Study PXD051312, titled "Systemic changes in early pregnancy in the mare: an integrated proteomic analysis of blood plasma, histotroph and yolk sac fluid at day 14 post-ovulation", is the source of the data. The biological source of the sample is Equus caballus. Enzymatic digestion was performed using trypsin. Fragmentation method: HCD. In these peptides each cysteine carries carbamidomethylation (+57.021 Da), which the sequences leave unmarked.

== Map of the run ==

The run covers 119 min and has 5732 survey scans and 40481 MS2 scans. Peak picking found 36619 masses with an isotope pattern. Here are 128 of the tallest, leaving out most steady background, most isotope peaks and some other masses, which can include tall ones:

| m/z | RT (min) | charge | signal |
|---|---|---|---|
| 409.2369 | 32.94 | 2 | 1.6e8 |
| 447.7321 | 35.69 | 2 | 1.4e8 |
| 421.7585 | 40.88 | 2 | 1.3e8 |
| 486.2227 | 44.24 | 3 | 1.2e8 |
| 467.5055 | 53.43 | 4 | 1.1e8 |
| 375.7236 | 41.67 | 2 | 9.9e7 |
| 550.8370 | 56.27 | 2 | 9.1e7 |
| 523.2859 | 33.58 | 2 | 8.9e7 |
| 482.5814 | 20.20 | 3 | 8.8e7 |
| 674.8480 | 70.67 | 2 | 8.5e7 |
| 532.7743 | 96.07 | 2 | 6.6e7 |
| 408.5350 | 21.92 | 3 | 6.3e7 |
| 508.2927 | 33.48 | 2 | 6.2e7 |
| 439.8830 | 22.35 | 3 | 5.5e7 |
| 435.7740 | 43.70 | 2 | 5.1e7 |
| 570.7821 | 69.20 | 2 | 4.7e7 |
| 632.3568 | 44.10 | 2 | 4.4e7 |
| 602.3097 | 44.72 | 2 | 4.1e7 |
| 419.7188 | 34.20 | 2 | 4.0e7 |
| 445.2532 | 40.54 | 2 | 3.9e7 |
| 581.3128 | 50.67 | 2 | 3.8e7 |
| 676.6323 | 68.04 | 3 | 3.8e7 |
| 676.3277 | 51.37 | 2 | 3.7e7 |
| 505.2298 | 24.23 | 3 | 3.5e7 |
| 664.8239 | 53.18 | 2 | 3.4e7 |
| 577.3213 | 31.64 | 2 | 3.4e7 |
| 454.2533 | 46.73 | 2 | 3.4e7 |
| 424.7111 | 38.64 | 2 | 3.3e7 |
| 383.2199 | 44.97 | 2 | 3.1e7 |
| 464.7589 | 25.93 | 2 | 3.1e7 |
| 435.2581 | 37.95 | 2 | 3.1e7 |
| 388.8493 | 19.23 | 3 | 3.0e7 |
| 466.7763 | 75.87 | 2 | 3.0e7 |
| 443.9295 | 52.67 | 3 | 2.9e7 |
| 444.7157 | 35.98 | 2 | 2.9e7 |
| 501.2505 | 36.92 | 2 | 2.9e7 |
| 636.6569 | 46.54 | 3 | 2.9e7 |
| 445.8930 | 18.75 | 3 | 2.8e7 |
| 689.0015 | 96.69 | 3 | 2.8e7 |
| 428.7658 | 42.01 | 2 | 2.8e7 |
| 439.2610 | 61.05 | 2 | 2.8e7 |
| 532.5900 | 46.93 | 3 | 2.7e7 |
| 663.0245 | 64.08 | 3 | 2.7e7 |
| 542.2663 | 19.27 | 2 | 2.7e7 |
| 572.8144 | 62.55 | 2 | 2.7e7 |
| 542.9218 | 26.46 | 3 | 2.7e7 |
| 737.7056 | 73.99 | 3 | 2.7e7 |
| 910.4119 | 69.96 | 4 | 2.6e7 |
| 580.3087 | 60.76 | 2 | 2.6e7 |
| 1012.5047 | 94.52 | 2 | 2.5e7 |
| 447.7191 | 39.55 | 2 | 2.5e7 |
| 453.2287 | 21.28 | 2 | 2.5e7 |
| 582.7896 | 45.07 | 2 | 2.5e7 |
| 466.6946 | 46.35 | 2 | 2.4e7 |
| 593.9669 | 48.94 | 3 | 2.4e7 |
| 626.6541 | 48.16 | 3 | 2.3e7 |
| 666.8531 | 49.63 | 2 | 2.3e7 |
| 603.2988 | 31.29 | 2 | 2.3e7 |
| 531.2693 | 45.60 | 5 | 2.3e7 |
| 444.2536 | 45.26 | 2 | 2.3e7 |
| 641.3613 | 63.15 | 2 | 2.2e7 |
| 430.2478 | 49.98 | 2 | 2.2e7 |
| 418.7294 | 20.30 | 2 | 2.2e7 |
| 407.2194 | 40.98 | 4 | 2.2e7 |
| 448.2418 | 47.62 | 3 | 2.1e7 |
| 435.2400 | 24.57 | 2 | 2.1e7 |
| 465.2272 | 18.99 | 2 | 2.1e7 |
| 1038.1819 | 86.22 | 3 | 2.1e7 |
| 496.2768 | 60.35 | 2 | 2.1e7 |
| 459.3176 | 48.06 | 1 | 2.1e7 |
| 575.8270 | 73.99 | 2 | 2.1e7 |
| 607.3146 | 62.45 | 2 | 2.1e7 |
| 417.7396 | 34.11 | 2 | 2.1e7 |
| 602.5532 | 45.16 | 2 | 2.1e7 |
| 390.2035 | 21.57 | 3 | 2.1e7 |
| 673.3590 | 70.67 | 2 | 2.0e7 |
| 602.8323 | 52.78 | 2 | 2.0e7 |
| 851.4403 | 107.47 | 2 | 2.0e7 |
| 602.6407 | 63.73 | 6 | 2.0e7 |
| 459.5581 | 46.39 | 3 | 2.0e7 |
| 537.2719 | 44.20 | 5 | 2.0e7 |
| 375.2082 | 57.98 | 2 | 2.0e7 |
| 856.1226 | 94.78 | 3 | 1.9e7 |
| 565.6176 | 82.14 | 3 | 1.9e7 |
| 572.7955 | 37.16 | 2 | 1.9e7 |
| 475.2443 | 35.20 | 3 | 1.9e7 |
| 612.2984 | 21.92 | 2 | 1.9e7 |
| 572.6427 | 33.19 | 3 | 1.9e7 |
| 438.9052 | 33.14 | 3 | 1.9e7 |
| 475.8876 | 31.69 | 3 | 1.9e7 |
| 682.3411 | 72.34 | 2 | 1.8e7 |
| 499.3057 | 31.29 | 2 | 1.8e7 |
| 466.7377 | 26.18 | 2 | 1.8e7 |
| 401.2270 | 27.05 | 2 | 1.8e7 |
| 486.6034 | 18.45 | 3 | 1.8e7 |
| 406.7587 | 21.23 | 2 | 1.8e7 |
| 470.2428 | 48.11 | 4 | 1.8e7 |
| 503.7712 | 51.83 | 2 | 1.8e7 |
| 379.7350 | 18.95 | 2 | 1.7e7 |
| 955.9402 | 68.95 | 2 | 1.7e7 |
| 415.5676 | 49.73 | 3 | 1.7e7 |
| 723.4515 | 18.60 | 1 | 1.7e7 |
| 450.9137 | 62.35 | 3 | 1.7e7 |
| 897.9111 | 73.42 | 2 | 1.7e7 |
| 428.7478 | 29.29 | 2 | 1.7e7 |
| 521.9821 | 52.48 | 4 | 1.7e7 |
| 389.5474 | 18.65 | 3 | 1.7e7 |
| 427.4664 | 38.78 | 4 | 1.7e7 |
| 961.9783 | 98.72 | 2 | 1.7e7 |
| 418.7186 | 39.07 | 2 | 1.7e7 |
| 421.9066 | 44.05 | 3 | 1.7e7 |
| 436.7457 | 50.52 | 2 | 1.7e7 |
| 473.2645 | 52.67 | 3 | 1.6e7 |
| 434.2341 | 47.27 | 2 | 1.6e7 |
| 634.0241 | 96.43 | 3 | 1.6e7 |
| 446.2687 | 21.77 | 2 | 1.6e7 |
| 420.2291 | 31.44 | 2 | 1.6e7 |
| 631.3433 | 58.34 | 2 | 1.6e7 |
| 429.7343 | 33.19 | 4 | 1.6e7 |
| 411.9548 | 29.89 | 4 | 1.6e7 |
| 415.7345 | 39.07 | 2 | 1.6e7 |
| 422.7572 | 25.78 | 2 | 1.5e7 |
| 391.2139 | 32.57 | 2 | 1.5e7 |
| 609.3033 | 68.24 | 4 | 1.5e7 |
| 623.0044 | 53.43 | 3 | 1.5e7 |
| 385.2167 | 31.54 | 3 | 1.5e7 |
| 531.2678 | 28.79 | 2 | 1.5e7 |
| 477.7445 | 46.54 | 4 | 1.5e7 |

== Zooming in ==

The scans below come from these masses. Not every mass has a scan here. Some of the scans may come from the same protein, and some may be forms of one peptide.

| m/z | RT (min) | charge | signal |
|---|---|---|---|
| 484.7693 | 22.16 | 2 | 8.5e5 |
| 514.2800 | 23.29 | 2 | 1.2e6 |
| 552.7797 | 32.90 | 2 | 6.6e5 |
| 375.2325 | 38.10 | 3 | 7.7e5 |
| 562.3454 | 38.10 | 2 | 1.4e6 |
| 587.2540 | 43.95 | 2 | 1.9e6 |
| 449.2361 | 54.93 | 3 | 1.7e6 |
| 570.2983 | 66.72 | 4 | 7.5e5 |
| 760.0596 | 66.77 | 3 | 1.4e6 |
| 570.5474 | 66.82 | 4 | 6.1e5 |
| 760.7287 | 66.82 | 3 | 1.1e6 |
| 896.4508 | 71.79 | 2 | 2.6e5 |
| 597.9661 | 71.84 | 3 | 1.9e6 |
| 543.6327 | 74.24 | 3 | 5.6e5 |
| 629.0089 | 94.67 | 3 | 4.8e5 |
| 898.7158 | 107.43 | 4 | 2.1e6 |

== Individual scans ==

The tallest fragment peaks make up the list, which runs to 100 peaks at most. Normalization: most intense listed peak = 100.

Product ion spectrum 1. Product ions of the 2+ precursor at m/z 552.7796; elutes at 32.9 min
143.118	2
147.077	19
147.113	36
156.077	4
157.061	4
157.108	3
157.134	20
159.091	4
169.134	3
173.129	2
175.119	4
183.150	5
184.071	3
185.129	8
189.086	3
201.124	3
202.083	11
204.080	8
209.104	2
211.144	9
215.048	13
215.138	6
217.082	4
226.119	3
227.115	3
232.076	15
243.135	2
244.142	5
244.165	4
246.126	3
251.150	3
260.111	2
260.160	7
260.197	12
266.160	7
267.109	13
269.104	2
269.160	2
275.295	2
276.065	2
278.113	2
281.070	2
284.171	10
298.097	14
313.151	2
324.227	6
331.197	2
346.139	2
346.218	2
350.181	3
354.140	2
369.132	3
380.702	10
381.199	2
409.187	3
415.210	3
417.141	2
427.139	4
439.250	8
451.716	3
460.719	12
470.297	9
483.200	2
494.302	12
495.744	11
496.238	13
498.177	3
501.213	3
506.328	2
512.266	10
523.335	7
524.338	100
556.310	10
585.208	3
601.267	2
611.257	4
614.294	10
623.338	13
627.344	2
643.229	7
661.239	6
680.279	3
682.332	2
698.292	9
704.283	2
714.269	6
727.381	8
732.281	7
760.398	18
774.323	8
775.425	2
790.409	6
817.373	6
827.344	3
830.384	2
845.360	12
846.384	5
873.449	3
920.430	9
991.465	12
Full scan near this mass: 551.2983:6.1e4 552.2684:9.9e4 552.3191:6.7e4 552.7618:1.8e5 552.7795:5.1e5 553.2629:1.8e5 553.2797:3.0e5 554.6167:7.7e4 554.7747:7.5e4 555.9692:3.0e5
First choice: IACHESFLK
Certainty: 99%
Assigned peaks: y1 = 147.113, a2 = 157.134, b2 = 185.129, y2 = 260.197, int(HES) = 354.140, int(ACH) = 369.132, y6++ = 380.702, int(CHE) = 427.139, y7-H2O++ = 451.716, y7++ = 460.719, y4 = 494.302, y8++ = 496.238, int(ACHE) = 498.177, b5 = 611.257, y5 = 623.338, b6-H2O = 680.279, b6 = 698.292, y6 = 760.398, b7-H2O = 827.344, b7 = 845.360, y7 = 920.430, y8 = 991.465

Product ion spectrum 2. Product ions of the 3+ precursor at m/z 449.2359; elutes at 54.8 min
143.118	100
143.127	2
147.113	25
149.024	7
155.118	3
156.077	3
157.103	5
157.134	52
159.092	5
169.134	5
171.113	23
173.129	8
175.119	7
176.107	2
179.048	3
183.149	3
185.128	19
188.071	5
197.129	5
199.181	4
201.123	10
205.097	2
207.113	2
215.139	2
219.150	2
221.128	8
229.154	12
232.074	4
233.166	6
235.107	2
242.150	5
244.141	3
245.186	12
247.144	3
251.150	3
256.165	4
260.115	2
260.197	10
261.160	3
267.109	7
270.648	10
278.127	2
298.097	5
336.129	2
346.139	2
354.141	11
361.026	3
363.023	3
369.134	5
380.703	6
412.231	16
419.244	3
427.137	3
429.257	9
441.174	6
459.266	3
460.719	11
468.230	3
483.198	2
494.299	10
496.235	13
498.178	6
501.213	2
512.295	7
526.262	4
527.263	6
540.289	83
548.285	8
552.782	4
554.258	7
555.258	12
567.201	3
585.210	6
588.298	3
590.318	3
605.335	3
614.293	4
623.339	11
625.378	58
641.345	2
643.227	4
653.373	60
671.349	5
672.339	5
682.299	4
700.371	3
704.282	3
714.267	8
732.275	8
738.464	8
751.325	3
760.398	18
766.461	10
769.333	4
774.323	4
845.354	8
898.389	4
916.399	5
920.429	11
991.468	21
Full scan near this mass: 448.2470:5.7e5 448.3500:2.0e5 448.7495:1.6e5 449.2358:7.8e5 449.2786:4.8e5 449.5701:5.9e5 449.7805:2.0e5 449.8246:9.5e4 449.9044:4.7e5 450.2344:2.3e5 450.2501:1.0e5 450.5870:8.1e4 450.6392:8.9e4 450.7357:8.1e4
Compared with scan 1, this peptide measures about 241.14 Da heavier. The peaks in common include that scan's y4, y5, y6, y6++, y7, y7++, y8 and y8++.
First choice: GLAIACHESFLK
Certainty: 99%
Assigned peaks: a2 = 143.118, y1 = 147.113, b2 = 171.113, b3 = 242.150, int(AIA) = 256.165, y2 = 260.197, int(HES-H2O) = 336.129, int(HES) = 354.141, int(ACH) = 369.134, y6++ = 380.703, int(CHE) = 427.137, y7++ = 460.719, y4 = 494.299, y8++ = 496.235, int(ACHE) = 498.178, int(HESF) = 501.213, y9++ = 552.782, y10++ = 588.298, y5-H2O = 605.335, y5 = 623.339, y6 = 760.398, y7 = 920.429, y8 = 991.468

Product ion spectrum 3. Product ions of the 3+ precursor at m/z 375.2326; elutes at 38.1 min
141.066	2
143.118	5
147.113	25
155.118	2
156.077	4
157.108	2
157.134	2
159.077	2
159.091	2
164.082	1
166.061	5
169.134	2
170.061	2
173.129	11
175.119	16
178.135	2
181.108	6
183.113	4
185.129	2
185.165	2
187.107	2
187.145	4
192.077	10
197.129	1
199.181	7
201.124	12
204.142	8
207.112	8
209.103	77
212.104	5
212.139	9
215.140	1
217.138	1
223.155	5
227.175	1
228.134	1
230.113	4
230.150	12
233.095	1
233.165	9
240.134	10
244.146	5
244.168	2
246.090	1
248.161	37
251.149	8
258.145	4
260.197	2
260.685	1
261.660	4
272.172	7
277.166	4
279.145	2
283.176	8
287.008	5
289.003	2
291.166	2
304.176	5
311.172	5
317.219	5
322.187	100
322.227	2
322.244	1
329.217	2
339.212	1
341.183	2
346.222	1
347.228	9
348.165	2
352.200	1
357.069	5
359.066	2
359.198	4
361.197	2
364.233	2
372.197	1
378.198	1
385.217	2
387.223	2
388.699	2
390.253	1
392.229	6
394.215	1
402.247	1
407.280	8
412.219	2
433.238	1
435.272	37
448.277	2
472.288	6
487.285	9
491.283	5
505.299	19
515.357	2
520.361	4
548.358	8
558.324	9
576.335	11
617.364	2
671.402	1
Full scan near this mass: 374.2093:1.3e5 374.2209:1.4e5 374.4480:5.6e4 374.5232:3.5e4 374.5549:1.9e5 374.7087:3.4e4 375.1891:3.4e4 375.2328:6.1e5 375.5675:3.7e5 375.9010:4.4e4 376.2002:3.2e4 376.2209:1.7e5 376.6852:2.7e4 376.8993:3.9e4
First choice: AHIILAGTVTK
Certainty: 99%
Assigned peaks: int(GT-H2O) = 141.066, y1 = 147.113, int(LA-CO) = 157.134, int(GT) = 159.077, int(TV-CO) = 173.129, a2 = 181.108, int(TV-H2O) = 183.113, int(LA) = 185.129, int(II-CO) = 199.181, int(TV) = 201.124, b2 = 209.103, int(AGT-H2O) = 212.104, int(HI-CO) = 223.155, int(II) = 227.175, int(AGT) = 230.113, y2-H2O = 230.150, int(GTV-H2O) = 240.134, y5-H2O++ = 244.146, y2 = 248.161, int(HI) = 251.149, int(GTV) = 258.145, b3-H2O = 304.176, b3 = 322.187, y3-H2O = 329.217, y3 = 347.228, int(HII) = 364.233, a4 = 407.280, b4 = 435.272, y4 = 448.277, y5-H2O = 487.285, y5 = 505.299, a5 = 520.361, b5 = 548.358, y6-H2O = 558.324, y6 = 576.335, y7-H2O = 671.402

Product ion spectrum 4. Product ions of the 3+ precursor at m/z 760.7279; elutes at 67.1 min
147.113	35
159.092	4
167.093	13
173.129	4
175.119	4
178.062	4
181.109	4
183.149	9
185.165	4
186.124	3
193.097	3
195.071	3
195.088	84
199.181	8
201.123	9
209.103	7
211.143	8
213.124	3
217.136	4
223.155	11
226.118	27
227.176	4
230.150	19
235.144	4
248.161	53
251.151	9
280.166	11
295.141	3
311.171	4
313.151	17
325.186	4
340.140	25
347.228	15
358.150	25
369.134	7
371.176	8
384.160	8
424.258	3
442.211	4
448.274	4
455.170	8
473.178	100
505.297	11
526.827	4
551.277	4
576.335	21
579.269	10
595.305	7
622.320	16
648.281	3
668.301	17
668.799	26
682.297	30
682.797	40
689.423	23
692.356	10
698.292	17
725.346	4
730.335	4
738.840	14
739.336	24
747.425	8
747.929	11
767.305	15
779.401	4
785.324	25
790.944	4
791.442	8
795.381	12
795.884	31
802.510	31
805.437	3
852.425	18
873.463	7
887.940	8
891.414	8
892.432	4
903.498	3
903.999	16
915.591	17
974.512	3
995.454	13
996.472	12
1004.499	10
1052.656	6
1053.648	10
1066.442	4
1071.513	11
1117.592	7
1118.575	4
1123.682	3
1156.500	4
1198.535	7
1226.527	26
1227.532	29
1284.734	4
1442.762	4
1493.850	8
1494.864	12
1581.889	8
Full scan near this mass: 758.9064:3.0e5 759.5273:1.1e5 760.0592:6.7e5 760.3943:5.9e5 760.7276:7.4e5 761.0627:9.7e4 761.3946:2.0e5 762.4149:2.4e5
First choice: HGYDPQSPLCAHIILAGTVTK at M+2
Certainty: 99%
Assigned peaks: y1 = 147.113, a2 = 167.093, int(TV-CO) = 173.129, int(AH-CO) = 181.109, int(PL-CO) = 183.149, b2 = 195.088, int(II-CO) = 199.181, int(TV) = 201.123, int(AH) = 209.103, int(PL) = 211.143, int(HI-CO) = 223.155, int(PQ) = 226.118, int(II) = 227.176, y2-H2O = 230.150, y2 = 248.161, int(HI) = 251.151, int(PQS-H2O) = 295.141, int(PQS) = 313.151, b3-H2O = 340.140, y3 = 347.228, b3 = 358.150, int(CAH) = 369.134, int(PLC) = 371.176, b7-H2O++ = 384.160, int(PLCA) = 442.211, y4 = 448.274, b4-H2O = 455.170, b4 = 473.178, y5 = 505.297, y10++ = 526.827, y6 = 576.335, int(PLCAH) = 579.269, b12++ = 682.297, b12++ 13C = 682.797, y7 = 689.423, int(PLCAHI) = 692.356, b6 = 698.292, b13-NH3++ = 730.335, b13++ = 738.840, b13++ 13C = 739.336, y14++ = 747.425, y14++ 13C = 747.929, b7-H2O = 767.305, b7 = 785.324, y15++ = 790.944, y15++ 13C = 791.442, b14++ = 795.381, b14++ 13C = 795.884, y8 = 802.510, y17++ = 903.498, y17++ 13C = 903.999, y9 = 915.591, b9 = 995.454, y10 = 1052.656, y11 = 1123.682, a11 = 1198.535, b11 = 1226.527, b11 13C = 1227.532, y14 = 1493.850, y14 13C = 1494.864

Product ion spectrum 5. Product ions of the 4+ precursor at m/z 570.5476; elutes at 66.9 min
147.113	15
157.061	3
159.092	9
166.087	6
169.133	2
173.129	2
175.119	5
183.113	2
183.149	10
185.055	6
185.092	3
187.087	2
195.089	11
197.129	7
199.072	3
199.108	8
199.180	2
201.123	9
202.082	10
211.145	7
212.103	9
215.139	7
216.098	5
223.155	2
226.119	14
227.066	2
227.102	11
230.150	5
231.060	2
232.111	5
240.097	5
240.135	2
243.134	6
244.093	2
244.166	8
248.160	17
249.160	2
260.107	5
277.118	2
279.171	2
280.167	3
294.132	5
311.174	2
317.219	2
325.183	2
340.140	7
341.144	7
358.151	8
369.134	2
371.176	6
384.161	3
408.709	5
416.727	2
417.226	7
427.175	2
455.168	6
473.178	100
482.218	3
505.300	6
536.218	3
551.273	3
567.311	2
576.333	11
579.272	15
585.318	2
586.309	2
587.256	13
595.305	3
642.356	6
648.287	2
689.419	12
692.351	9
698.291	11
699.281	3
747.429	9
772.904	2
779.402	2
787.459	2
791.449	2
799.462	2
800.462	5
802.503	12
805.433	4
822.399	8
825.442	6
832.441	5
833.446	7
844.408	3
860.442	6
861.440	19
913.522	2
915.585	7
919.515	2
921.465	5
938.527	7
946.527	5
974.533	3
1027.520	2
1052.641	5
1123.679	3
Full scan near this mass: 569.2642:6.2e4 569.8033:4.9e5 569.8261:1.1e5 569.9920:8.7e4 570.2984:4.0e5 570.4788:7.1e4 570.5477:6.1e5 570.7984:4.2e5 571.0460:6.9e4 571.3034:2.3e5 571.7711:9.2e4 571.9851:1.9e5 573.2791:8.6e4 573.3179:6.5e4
First choice: HGYDPQSPLCAHIILAGTVTK at M+1
Certainty: 99%
Assigned peaks: y1 = 147.113, b2 = 195.089, y2-H2O = 230.150, y2 = 248.160, b3-H2O = 340.140, int(DPQ) = 341.144, b3 = 358.151, int(CAH) = 369.134, int(PLC) = 371.176, b7-H2O++ = 384.161, b4-H2O = 455.168, b4 = 473.178, int(LCAH) = 482.218, y5 = 505.300, y6 = 576.333, int(PLCAH) = 579.272, y12++ = 642.356, y7 = 689.419, int(PLCAHI) = 692.351, b6 = 698.291, y14++ = 747.429, y8 = 802.503, y9 = 915.585, y10 = 1052.641, y11 = 1123.679

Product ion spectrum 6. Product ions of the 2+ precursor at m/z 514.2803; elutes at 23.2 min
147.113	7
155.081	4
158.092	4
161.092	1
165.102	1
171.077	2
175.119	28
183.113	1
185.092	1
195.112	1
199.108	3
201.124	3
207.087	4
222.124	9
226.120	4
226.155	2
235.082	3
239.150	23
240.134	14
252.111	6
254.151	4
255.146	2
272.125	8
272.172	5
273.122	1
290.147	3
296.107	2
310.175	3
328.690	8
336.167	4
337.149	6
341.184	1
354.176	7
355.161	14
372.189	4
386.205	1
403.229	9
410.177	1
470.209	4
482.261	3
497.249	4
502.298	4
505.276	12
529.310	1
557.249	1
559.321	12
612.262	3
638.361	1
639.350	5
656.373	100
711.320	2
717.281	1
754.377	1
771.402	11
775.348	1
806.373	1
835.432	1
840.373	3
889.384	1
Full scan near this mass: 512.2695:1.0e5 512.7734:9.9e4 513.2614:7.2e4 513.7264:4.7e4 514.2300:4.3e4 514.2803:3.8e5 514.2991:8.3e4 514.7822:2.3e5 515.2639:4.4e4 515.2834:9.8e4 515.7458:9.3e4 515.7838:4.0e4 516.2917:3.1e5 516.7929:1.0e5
First choice: QKDPGVLDR
Certainty: 99%
Assigned peaks: int(PG) = 155.081, y1-NH3 = 158.092, y1 = 175.119, b4-H2O++ = 226.120, b2-H2O = 239.150, b2-NH3 = 240.134, int(PGV) = 254.151, y2-NH3 = 273.122, y2 = 290.147, y6++ = 328.690, int(KDP) = 341.184, b3-H2O = 354.176, b3-NH3 = 355.161, b3 = 372.189, y7++ = 386.205, y3 = 403.229, int(PGVLD) = 482.261, y4 = 502.298, p-H2O++ = 505.276, y5 = 559.321, y6-H2O = 638.361, y6-NH3 = 639.350, y6 = 656.373, y7-NH3 = 754.377, y7 = 771.402, b8-H2O = 835.432

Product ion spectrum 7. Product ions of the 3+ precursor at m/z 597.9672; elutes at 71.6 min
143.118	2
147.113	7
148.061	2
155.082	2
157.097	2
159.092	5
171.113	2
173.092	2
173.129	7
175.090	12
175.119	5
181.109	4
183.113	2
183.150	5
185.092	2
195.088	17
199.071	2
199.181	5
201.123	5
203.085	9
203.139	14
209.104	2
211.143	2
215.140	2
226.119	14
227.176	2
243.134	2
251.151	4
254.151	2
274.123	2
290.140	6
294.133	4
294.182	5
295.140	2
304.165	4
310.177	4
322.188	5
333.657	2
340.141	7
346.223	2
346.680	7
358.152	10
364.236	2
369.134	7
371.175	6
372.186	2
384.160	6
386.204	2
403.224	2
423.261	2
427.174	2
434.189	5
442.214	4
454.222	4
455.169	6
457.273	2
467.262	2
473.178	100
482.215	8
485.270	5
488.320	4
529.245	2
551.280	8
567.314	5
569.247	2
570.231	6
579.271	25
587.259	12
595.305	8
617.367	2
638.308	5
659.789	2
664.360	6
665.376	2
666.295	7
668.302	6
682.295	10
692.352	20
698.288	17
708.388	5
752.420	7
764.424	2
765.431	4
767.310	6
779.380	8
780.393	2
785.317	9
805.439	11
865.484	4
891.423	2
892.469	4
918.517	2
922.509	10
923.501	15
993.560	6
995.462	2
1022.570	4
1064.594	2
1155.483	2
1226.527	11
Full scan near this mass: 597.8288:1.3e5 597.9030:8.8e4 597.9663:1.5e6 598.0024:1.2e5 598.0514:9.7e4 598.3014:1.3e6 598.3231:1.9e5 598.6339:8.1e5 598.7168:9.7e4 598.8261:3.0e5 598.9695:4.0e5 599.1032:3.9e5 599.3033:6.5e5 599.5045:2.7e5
First choice: HGYDPQSPLCAHIILA
Certainty: 99%
Assigned peaks: b2 = 195.088, y2 = 203.139, int(AHI) = 322.188, b3-H2O = 340.141, b3 = 358.152, int(HII) = 364.236, int(CAH) = 369.134, int(PLC) = 371.175, b7-H2O++ = 384.160, int(PLCA) = 442.214, b4-H2O = 455.169, b4 = 473.178, int(LCAH) = 482.215, b10-H2O++ = 569.247, b5 = 570.231, int(PLCAH) = 579.271, b12++ = 682.295, int(PLCAHI) = 692.352, b6 = 698.288, b7-H2O = 767.310, b7 = 785.317, b9 = 995.462, b10 = 1155.483, b11 = 1226.527

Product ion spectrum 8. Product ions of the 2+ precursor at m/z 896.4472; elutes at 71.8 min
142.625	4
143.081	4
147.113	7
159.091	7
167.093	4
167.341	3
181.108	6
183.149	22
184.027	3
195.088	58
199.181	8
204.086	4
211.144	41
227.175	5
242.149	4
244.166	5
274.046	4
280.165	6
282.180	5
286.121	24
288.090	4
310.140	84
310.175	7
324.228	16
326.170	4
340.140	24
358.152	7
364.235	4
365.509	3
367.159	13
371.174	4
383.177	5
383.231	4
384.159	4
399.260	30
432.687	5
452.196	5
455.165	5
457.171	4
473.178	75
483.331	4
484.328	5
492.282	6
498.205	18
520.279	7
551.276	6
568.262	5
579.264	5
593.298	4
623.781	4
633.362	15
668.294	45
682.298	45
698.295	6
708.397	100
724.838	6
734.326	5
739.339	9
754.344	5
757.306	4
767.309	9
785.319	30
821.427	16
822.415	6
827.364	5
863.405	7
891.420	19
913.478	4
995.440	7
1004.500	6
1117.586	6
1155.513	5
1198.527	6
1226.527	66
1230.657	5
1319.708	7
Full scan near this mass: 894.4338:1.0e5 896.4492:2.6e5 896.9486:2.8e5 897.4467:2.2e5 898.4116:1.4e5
Same neutral mass as scan 7, at another charge and at about the same time. Shared peaks include that scan's b2, b3, b4, b6, b7, b11 and b12++.
First choice: HGYDPQSPLCAHIILA
Certainty: 99%
Assigned peaks: a2 = 167.093, b2 = 195.088, b3-H2O = 340.140, b3 = 358.152, int(HII) = 364.235, int(PLC) = 371.174, b8-H2O++ = 432.687, b4-H2O = 455.165, b4 = 473.178, b12++ = 682.298, b6 = 698.295, b7-H2O = 767.309, b7 = 785.319, a11 = 1198.527, b11 = 1226.527, y12 = 1319.708

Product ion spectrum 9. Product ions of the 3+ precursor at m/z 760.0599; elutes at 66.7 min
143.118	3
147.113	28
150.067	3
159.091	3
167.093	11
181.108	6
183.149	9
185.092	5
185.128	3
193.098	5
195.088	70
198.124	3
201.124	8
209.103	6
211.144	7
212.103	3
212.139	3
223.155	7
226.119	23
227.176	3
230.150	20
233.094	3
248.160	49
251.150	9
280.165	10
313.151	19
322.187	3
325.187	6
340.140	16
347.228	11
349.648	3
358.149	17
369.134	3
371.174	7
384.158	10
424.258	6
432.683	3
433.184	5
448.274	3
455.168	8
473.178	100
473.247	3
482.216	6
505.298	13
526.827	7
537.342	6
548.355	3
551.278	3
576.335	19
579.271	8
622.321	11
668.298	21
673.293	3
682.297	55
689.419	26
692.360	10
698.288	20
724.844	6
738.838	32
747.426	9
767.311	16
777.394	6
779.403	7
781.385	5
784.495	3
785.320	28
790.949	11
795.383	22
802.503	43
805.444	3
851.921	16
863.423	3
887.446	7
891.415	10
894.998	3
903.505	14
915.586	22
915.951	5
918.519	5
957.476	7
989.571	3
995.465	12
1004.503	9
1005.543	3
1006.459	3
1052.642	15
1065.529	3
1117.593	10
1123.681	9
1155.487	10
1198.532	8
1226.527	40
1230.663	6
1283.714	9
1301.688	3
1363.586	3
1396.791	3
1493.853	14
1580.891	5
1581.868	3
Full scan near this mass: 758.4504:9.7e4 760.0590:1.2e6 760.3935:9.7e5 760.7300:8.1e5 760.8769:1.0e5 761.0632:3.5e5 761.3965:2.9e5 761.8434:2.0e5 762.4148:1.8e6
Relative to scan 8, this peptide measures about 486.28 Da heavier. Shared peaks include that scan's b2, b3, b4, b6, b7, b11 and b12++.
First choice: HGYDPQSPLCAHIILAGTVTK
Certainty: 99%
Assigned peaks: y1 = 147.113, a2 = 167.093, int(AH-CO) = 181.108, int(PL-CO) = 183.149, int(SP) = 185.092, int(LA) = 185.128, b2 = 195.088, int(PQ-CO) = 198.124, int(TV) = 201.124, int(AH) = 209.103, int(PL) = 211.144, int(HI-CO) = 223.155, int(PQ) = 226.119, int(II) = 227.176, y2-H2O = 230.150, y2 = 248.160, int(HI) = 251.150, int(PQS) = 313.151, int(AHI) = 322.187, b3-H2O = 340.140, y3 = 347.228, b6++ = 349.648, b3 = 358.149, int(CAH) = 369.134, int(PLC) = 371.174, b7-H2O++ = 384.158, b8-H2O++ = 432.683, y4 = 448.274, b4-H2O = 455.168, b4 = 473.178, int(LCAH) = 482.216, y5 = 505.298, y10++ = 526.827, y6 = 576.335, int(PLCAH) = 579.271, b12-H2O++ = 673.293, b12++ = 682.297, y7 = 689.419, b6 = 698.288, b13++ = 738.838, y14++ = 747.426, b7-H2O = 767.311, y8-H2O = 784.495, b7 = 785.320, y15++ = 790.949, b14++ = 795.383, y8 = 802.503, b15++ = 851.921, b16++ = 887.446, y17++ = 903.505, y9 = 915.586, b17++ = 915.951, b18-H2O++ = 957.476, b9 = 995.465, y10 = 1052.642, y11 = 1123.681, b10 = 1155.487, a11 = 1198.532, b11 = 1226.527, y12 = 1283.714, b12 = 1363.586, y13 = 1396.791, y14 = 1493.853, y15 = 1580.891

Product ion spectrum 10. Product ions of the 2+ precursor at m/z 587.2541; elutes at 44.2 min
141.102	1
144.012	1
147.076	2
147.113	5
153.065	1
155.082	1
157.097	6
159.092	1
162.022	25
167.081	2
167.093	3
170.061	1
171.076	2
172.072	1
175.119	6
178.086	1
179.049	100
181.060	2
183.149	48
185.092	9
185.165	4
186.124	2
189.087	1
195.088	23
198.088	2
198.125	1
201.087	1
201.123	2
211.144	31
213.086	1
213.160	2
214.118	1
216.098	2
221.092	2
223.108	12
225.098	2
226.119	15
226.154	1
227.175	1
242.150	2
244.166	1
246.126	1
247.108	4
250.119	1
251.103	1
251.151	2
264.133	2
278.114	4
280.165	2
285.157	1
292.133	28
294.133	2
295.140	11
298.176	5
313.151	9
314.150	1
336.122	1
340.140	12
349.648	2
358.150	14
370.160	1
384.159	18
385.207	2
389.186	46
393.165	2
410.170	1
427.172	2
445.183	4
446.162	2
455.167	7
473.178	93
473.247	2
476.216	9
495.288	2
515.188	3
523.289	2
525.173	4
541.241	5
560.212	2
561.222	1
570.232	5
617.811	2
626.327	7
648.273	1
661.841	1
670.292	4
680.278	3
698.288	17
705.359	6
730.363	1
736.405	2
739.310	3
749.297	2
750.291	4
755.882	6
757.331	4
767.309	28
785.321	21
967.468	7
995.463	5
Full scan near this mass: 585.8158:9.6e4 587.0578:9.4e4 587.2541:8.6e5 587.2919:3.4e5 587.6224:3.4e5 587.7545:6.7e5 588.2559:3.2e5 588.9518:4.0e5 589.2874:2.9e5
Compared with scan 7, the neutral mass is about 618.39 Da lighter. Recurring here: that scan's b2, b3, b4, b5, b6, b7 and b9.
First choice: HGYDPQSPLC
Certainty: 99%
Assigned peaks: int(SP-CO) = 157.097, int(SP-H2O) = 167.081, a2 = 167.093, y1 = 179.049, int(PL-CO) = 183.149, int(SP) = 185.092, b2 = 195.088, int(QS-H2O) = 198.088, int(PQ-CO) = 198.125, int(PL) = 211.144, int(DP) = 213.086, int(QS) = 216.098, int(GY) = 221.092, int(PQ) = 226.119, int(SPL-H2O) = 280.165, y2 = 292.133, int(PQS-H2O) = 295.140, int(SPL) = 298.176, int(PQS) = 313.151, b3-H2O = 340.140, b6++ = 349.648, b3 = 358.150, b7-H2O++ = 384.159, y3 = 389.186, b7++ = 393.165, a4 = 445.183, b4-H2O = 455.167, b4 = 473.178, y4 = 476.216, int(PQSPL) = 523.289, b5 = 570.232, a6 = 670.292, b6-H2O = 680.278, b6 = 698.288, a7 = 757.331, b7-H2O = 767.309, b7 = 785.321, a9 = 967.468, b9 = 995.463

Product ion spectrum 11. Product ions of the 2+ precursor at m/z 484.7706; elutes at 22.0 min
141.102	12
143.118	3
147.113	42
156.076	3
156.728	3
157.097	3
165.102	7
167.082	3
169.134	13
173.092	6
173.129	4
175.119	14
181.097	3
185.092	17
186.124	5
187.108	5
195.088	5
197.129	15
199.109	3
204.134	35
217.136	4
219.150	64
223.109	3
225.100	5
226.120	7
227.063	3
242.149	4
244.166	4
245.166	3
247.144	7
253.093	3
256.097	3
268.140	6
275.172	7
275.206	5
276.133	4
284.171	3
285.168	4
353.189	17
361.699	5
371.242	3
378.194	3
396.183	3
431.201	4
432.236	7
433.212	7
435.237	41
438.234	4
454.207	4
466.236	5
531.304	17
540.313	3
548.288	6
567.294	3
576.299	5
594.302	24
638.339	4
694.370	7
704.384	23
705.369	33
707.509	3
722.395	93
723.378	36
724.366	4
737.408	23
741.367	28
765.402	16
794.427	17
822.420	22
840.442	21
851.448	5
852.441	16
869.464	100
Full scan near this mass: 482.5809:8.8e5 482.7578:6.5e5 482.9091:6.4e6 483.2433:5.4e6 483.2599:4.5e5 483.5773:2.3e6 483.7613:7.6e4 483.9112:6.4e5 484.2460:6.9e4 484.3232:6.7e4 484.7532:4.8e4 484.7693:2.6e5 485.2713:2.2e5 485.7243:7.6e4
First choice: VFQRYAGK
Certainty: 99%
Assigned peaks: y1 = 147.113, y2-H2O = 186.124, y2-NH3 = 187.108, y2 = 204.134, a2 = 219.150, b2 = 247.144, y3 = 275.172, int(FQ) = 276.133, int(QR) = 285.168, y6-NH3++ = 353.189, y6++ = 361.699, int(FQR) = 432.236, y7++ = 435.237, y4 = 438.234, b4 = 531.304, b5 = 694.370, y6-NH3 = 705.369, y6 = 722.395, a6 = 737.408, b6 = 765.402, a7 = 794.427, b7 = 822.420, y7-NH3 = 852.441, y7 = 869.464

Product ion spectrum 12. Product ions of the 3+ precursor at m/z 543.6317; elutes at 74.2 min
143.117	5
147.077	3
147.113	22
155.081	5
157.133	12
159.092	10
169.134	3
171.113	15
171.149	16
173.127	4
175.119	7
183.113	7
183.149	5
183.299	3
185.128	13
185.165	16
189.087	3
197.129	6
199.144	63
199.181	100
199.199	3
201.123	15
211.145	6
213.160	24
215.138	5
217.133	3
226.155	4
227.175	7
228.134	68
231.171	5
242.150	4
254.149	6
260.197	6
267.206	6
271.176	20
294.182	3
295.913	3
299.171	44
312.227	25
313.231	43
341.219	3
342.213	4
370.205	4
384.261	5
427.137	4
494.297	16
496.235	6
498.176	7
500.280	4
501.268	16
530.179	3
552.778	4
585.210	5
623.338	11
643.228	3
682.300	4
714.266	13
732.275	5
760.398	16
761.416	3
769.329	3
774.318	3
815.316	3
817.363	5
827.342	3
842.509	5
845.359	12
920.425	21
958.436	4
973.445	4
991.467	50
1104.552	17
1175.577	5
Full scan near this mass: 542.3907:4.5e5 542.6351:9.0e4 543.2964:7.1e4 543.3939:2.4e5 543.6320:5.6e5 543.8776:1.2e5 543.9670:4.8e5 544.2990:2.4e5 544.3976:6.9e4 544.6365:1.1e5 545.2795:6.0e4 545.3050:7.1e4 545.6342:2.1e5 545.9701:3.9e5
Against scan 2, this peptide measures about 283.19 Da heavier. The peaks in common include that scan's y2, y4, y5, y6, y7, y8, y8++ and y9++.
First choice: LIGGLAIACHESFLK
Certainty: 99%
Assigned peaks: y1 = 147.113, a2 = 199.181, b2 = 227.175, int(IGG) = 228.134, int(GLA) = 242.150, y2 = 260.197, int(GGLA) = 299.171, b4 = 341.219, int(CHE) = 427.137, y4 = 494.297, y8++ = 496.235, int(ACHE) = 498.176, y9++ = 552.778, y5 = 623.338, y6 = 760.398, y7 = 920.425, y8-H2O = 973.445, y8 = 991.467, y9 = 1104.552, y10 = 1175.577

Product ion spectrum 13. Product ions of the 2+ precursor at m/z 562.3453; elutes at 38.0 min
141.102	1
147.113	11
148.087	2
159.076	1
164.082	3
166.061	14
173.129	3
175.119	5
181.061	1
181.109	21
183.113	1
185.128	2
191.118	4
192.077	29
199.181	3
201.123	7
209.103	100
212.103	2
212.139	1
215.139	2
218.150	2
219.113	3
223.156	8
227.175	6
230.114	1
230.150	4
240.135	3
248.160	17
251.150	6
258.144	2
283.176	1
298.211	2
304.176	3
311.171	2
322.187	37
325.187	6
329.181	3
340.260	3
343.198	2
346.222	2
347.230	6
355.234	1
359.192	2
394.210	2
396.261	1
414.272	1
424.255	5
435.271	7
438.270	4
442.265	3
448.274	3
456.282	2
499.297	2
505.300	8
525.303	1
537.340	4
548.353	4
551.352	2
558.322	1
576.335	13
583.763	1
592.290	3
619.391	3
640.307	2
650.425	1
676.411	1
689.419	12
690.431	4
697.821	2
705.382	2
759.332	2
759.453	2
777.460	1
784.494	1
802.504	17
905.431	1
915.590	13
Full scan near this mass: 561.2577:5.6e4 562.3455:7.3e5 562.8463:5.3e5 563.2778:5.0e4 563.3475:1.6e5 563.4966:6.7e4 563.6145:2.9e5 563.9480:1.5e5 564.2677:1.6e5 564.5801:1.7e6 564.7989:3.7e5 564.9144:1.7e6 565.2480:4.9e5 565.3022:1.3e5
The same neutral mass as scan 3, at another charge and at about the same time. Recurring here: that scan's b4, b5, y1, y2, y3, y4, y5 and y6.
First choice: AHIILAGTVTK
Certainty: 99%
Assigned peaks: y1 = 147.113, int(GT) = 159.076, int(TV-CO) = 173.129, a2 = 181.109, int(TV-H2O) = 183.113, int(LA) = 185.128, int(II-CO) = 199.181, int(TV) = 201.123, b2 = 209.103, int(AGT-H2O) = 212.103, int(HI-CO) = 223.156, int(II) = 227.175, int(AGT) = 230.114, y2-H2O = 230.150, int(GTV-H2O) = 240.135, y2 = 248.160, int(HI) = 251.150, int(GTV) = 258.144, int(ILA) = 298.211, b3-H2O = 304.176, b3 = 322.187, int(AGTV) = 329.181, int(IIL) = 340.260, int(LAGT) = 343.198, y3 = 347.230, int(ILAG) = 355.234, int(GTVT) = 359.192, b4 = 435.271, y4 = 448.274, y5 = 505.300, b5 = 548.353, y6-H2O = 558.322, y6 = 576.335, b6 = 619.391, b7 = 676.411, y7 = 689.419, b8-H2O = 759.453, b8 = 777.460, y8-H2O = 784.494, y8 = 802.504, y9 = 915.590

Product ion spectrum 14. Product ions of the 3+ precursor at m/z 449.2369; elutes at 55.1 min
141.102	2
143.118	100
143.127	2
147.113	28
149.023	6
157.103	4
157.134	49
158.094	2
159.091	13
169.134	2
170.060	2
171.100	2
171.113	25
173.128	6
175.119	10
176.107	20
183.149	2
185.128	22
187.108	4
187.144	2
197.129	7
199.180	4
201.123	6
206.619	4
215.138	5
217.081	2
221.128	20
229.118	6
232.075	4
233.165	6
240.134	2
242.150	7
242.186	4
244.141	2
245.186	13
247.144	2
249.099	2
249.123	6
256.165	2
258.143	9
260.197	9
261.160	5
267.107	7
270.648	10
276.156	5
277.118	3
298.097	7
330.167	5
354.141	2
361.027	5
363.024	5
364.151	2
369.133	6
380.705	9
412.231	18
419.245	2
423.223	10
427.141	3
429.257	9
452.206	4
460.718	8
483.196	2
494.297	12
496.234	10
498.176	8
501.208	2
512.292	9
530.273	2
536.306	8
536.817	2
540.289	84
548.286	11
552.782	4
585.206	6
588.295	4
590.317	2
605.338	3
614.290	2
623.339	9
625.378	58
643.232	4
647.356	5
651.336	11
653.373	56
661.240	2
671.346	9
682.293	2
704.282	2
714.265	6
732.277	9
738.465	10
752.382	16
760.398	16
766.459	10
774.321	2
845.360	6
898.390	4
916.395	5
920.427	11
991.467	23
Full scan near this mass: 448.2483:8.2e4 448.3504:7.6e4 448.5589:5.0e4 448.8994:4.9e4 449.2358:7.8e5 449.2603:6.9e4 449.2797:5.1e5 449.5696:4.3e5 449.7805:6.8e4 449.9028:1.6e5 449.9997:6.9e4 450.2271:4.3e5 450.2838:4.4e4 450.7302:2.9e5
The same precursor as scan 2 and at about the same time. The peaks in common include scan 2's y6, y6++, y7, y7++, y8, y8++, y9++ and y10++.
First choice: GLAIACHESFLK
Certainty: 99%
Assigned peaks: a2 = 143.118, y1 = 147.113, b2 = 171.113, b3 = 242.150, y2-H2O = 242.186, int(AIA) = 256.165, y2 = 260.197, int(HES) = 354.141, int(ESF) = 364.151, int(ACH) = 369.133, y6++ = 380.705, int(CHE) = 427.141, y7-NH3++ = 452.206, y7++ = 460.718, y4 = 494.297, y8++ = 496.234, int(ACHE) = 498.176, int(HESF) = 501.208, y9++ = 552.782, y10++ = 588.295, y5 = 623.339, y6 = 760.398, y7 = 920.427, y8 = 991.467

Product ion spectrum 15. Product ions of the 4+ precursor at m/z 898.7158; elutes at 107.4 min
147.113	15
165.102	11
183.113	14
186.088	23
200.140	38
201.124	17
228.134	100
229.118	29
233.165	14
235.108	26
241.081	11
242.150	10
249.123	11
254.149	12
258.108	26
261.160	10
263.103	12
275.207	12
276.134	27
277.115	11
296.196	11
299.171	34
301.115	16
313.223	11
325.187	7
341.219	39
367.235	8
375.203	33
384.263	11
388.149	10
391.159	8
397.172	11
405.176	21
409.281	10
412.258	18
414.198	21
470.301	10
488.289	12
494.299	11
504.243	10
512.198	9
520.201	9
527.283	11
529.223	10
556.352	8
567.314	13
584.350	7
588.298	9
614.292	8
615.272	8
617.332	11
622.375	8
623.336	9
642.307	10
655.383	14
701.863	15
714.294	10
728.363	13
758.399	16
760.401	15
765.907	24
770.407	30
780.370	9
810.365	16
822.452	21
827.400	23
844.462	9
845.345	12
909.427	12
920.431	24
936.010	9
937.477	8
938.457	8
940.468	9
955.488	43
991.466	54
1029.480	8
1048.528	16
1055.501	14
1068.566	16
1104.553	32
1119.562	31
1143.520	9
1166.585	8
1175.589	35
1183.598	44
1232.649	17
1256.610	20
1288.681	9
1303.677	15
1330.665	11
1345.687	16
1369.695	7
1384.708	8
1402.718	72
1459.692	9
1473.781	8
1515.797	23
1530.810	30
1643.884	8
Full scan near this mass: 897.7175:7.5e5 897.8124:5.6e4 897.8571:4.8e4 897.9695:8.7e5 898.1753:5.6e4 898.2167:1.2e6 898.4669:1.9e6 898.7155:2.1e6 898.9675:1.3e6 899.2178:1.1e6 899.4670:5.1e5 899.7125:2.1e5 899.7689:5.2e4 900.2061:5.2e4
First choice: KLDLNADGQLDFQEFLNLIGGLAIACHESFLK at M+2
Certainty: 98%
Assigned peaks: y1 = 147.113, int(IGG) = 228.134, int(GLA) = 242.150, int(LNA) = 299.171, int(NAD) = 301.115, int(LNL) = 341.219, int(FLN) = 375.203, int(DFQ) = 391.159, int(FQE) = 405.176, int(DLNA) = 414.198, b4 = 470.301, int(FLNL) = 488.289, y4 = 494.299, int(QLDF) = 504.243, int(DFQE) = 520.201, b5-NH3 = 567.314, y10++ = 588.298, y5 = 623.336, b6 = 655.383, y13++ = 701.863, y14++ = 758.399, y6 = 760.401, b7 = 770.407, y7 = 920.431, b9-H2O = 937.477, b9-NH3 = 938.457, b9 = 955.488, y8 = 991.466, b10 = 1068.566, y9 = 1104.553, b11-NH3 = 1166.585, y10 = 1175.589, b11 = 1183.598, y11 = 1288.681, b12 = 1330.665, y12 = 1345.687, y13-H2O = 1384.708, y13 = 1402.718, y14 = 1515.797

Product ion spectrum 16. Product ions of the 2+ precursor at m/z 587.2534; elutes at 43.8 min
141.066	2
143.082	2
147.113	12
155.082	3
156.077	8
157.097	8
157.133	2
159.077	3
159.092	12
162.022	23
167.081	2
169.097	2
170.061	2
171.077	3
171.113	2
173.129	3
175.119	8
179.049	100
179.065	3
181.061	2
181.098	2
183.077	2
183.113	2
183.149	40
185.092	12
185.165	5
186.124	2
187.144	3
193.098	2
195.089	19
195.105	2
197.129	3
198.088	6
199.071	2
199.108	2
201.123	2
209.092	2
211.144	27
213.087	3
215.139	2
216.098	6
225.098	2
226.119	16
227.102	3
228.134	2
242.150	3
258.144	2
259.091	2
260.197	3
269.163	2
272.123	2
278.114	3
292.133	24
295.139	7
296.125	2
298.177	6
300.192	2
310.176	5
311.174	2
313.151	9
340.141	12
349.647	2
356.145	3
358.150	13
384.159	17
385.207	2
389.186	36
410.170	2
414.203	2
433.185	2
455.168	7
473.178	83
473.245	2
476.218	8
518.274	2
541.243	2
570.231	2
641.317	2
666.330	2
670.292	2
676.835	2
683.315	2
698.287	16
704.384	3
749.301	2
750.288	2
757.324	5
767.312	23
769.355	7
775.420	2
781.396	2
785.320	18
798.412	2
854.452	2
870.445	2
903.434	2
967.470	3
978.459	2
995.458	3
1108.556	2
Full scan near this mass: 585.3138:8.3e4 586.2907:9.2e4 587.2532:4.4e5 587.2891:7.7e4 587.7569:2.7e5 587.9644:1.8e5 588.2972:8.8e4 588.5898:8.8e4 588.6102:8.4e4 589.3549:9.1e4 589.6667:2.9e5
Same precursor as scan 10 and at about the same time. The peaks in common include scan 10's b6, b6++, b7, b9, y1, y2, y3 and y4.
First choice: HGYDPQSPLC
Certainty: 99%
Assigned peaks: int(SP-CO) = 157.097, int(SP-H2O) = 167.081, y1 = 179.049, int(PL-CO) = 183.149, int(SP) = 185.092, b2 = 195.089, int(QS-H2O) = 198.088, int(PL) = 211.144, int(DP) = 213.087, int(QS) = 216.098, int(PQ) = 226.119, y2 = 292.133, int(PQS-H2O) = 295.139, int(SPL) = 298.177, int(PQS) = 313.151, b3-H2O = 340.141, b6++ = 349.647, b3 = 358.150, b7-H2O++ = 384.159, y3 = 389.186, b4-H2O = 455.168, b4 = 473.178, y4 = 476.218, b5 = 570.231, a6 = 670.292, y6-H2O = 683.315, b6 = 698.287, a7 = 757.324, b7-H2O = 767.312, b7 = 785.320, a9 = 967.470, b9 = 995.458

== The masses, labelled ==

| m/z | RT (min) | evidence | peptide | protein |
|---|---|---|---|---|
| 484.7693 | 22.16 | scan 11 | VFQRYAGK | S100A11 |
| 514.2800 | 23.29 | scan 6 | QKDPGVLDR | S100A11 |
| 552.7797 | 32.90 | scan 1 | IACHESFLK | S100A11 |
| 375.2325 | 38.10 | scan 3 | AHIILAGTVTK | CREG1 |
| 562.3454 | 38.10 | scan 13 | AHIILAGTVTK | CREG1 |
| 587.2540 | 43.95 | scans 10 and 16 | HGYDPQSPLC | CREG1 |
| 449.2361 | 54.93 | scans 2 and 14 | GLAIACHESFLK | S100A11 |
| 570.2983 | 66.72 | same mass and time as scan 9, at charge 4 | HGYDPQSPLCAHIILAGTVTK | CREG1 |
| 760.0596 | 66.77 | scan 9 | HGYDPQSPLCAHIILAGTVTK | CREG1 |
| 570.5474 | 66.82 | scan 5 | HGYDPQSPLCAHIILAGTVTK at M+1 | CREG1 |
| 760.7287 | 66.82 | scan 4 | HGYDPQSPLCAHIILAGTVTK at M+2 | CREG1 |
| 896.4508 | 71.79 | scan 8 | HGYDPQSPLCAHIILA | CREG1 |
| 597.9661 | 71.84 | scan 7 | HGYDPQSPLCAHIILA | CREG1 |
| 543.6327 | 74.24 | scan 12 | LIGGLAIACHESFLK | S100A11 |
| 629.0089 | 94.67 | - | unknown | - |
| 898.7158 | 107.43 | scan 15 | KLDLNADGQLDFQEFLNLIGGLAIACHESFLK at M+2 | S100A11 |

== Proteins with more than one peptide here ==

- Scans 1, 2, 6, 11, 12, 14 and 15: 6 peptides of Protein S100 (S100A11, F7BND9). These scans cover residues 20-27, 54-62 and 66-97 of its 105 residues.
- Scans 3, 4, 5, 7, 8, 9, 10, 13 and 16: 4 peptides of Cellular repressor of E1A stimulateds 1 (CREG1, F6XUV6). These scans cover residues 138-158 of its 220 residues.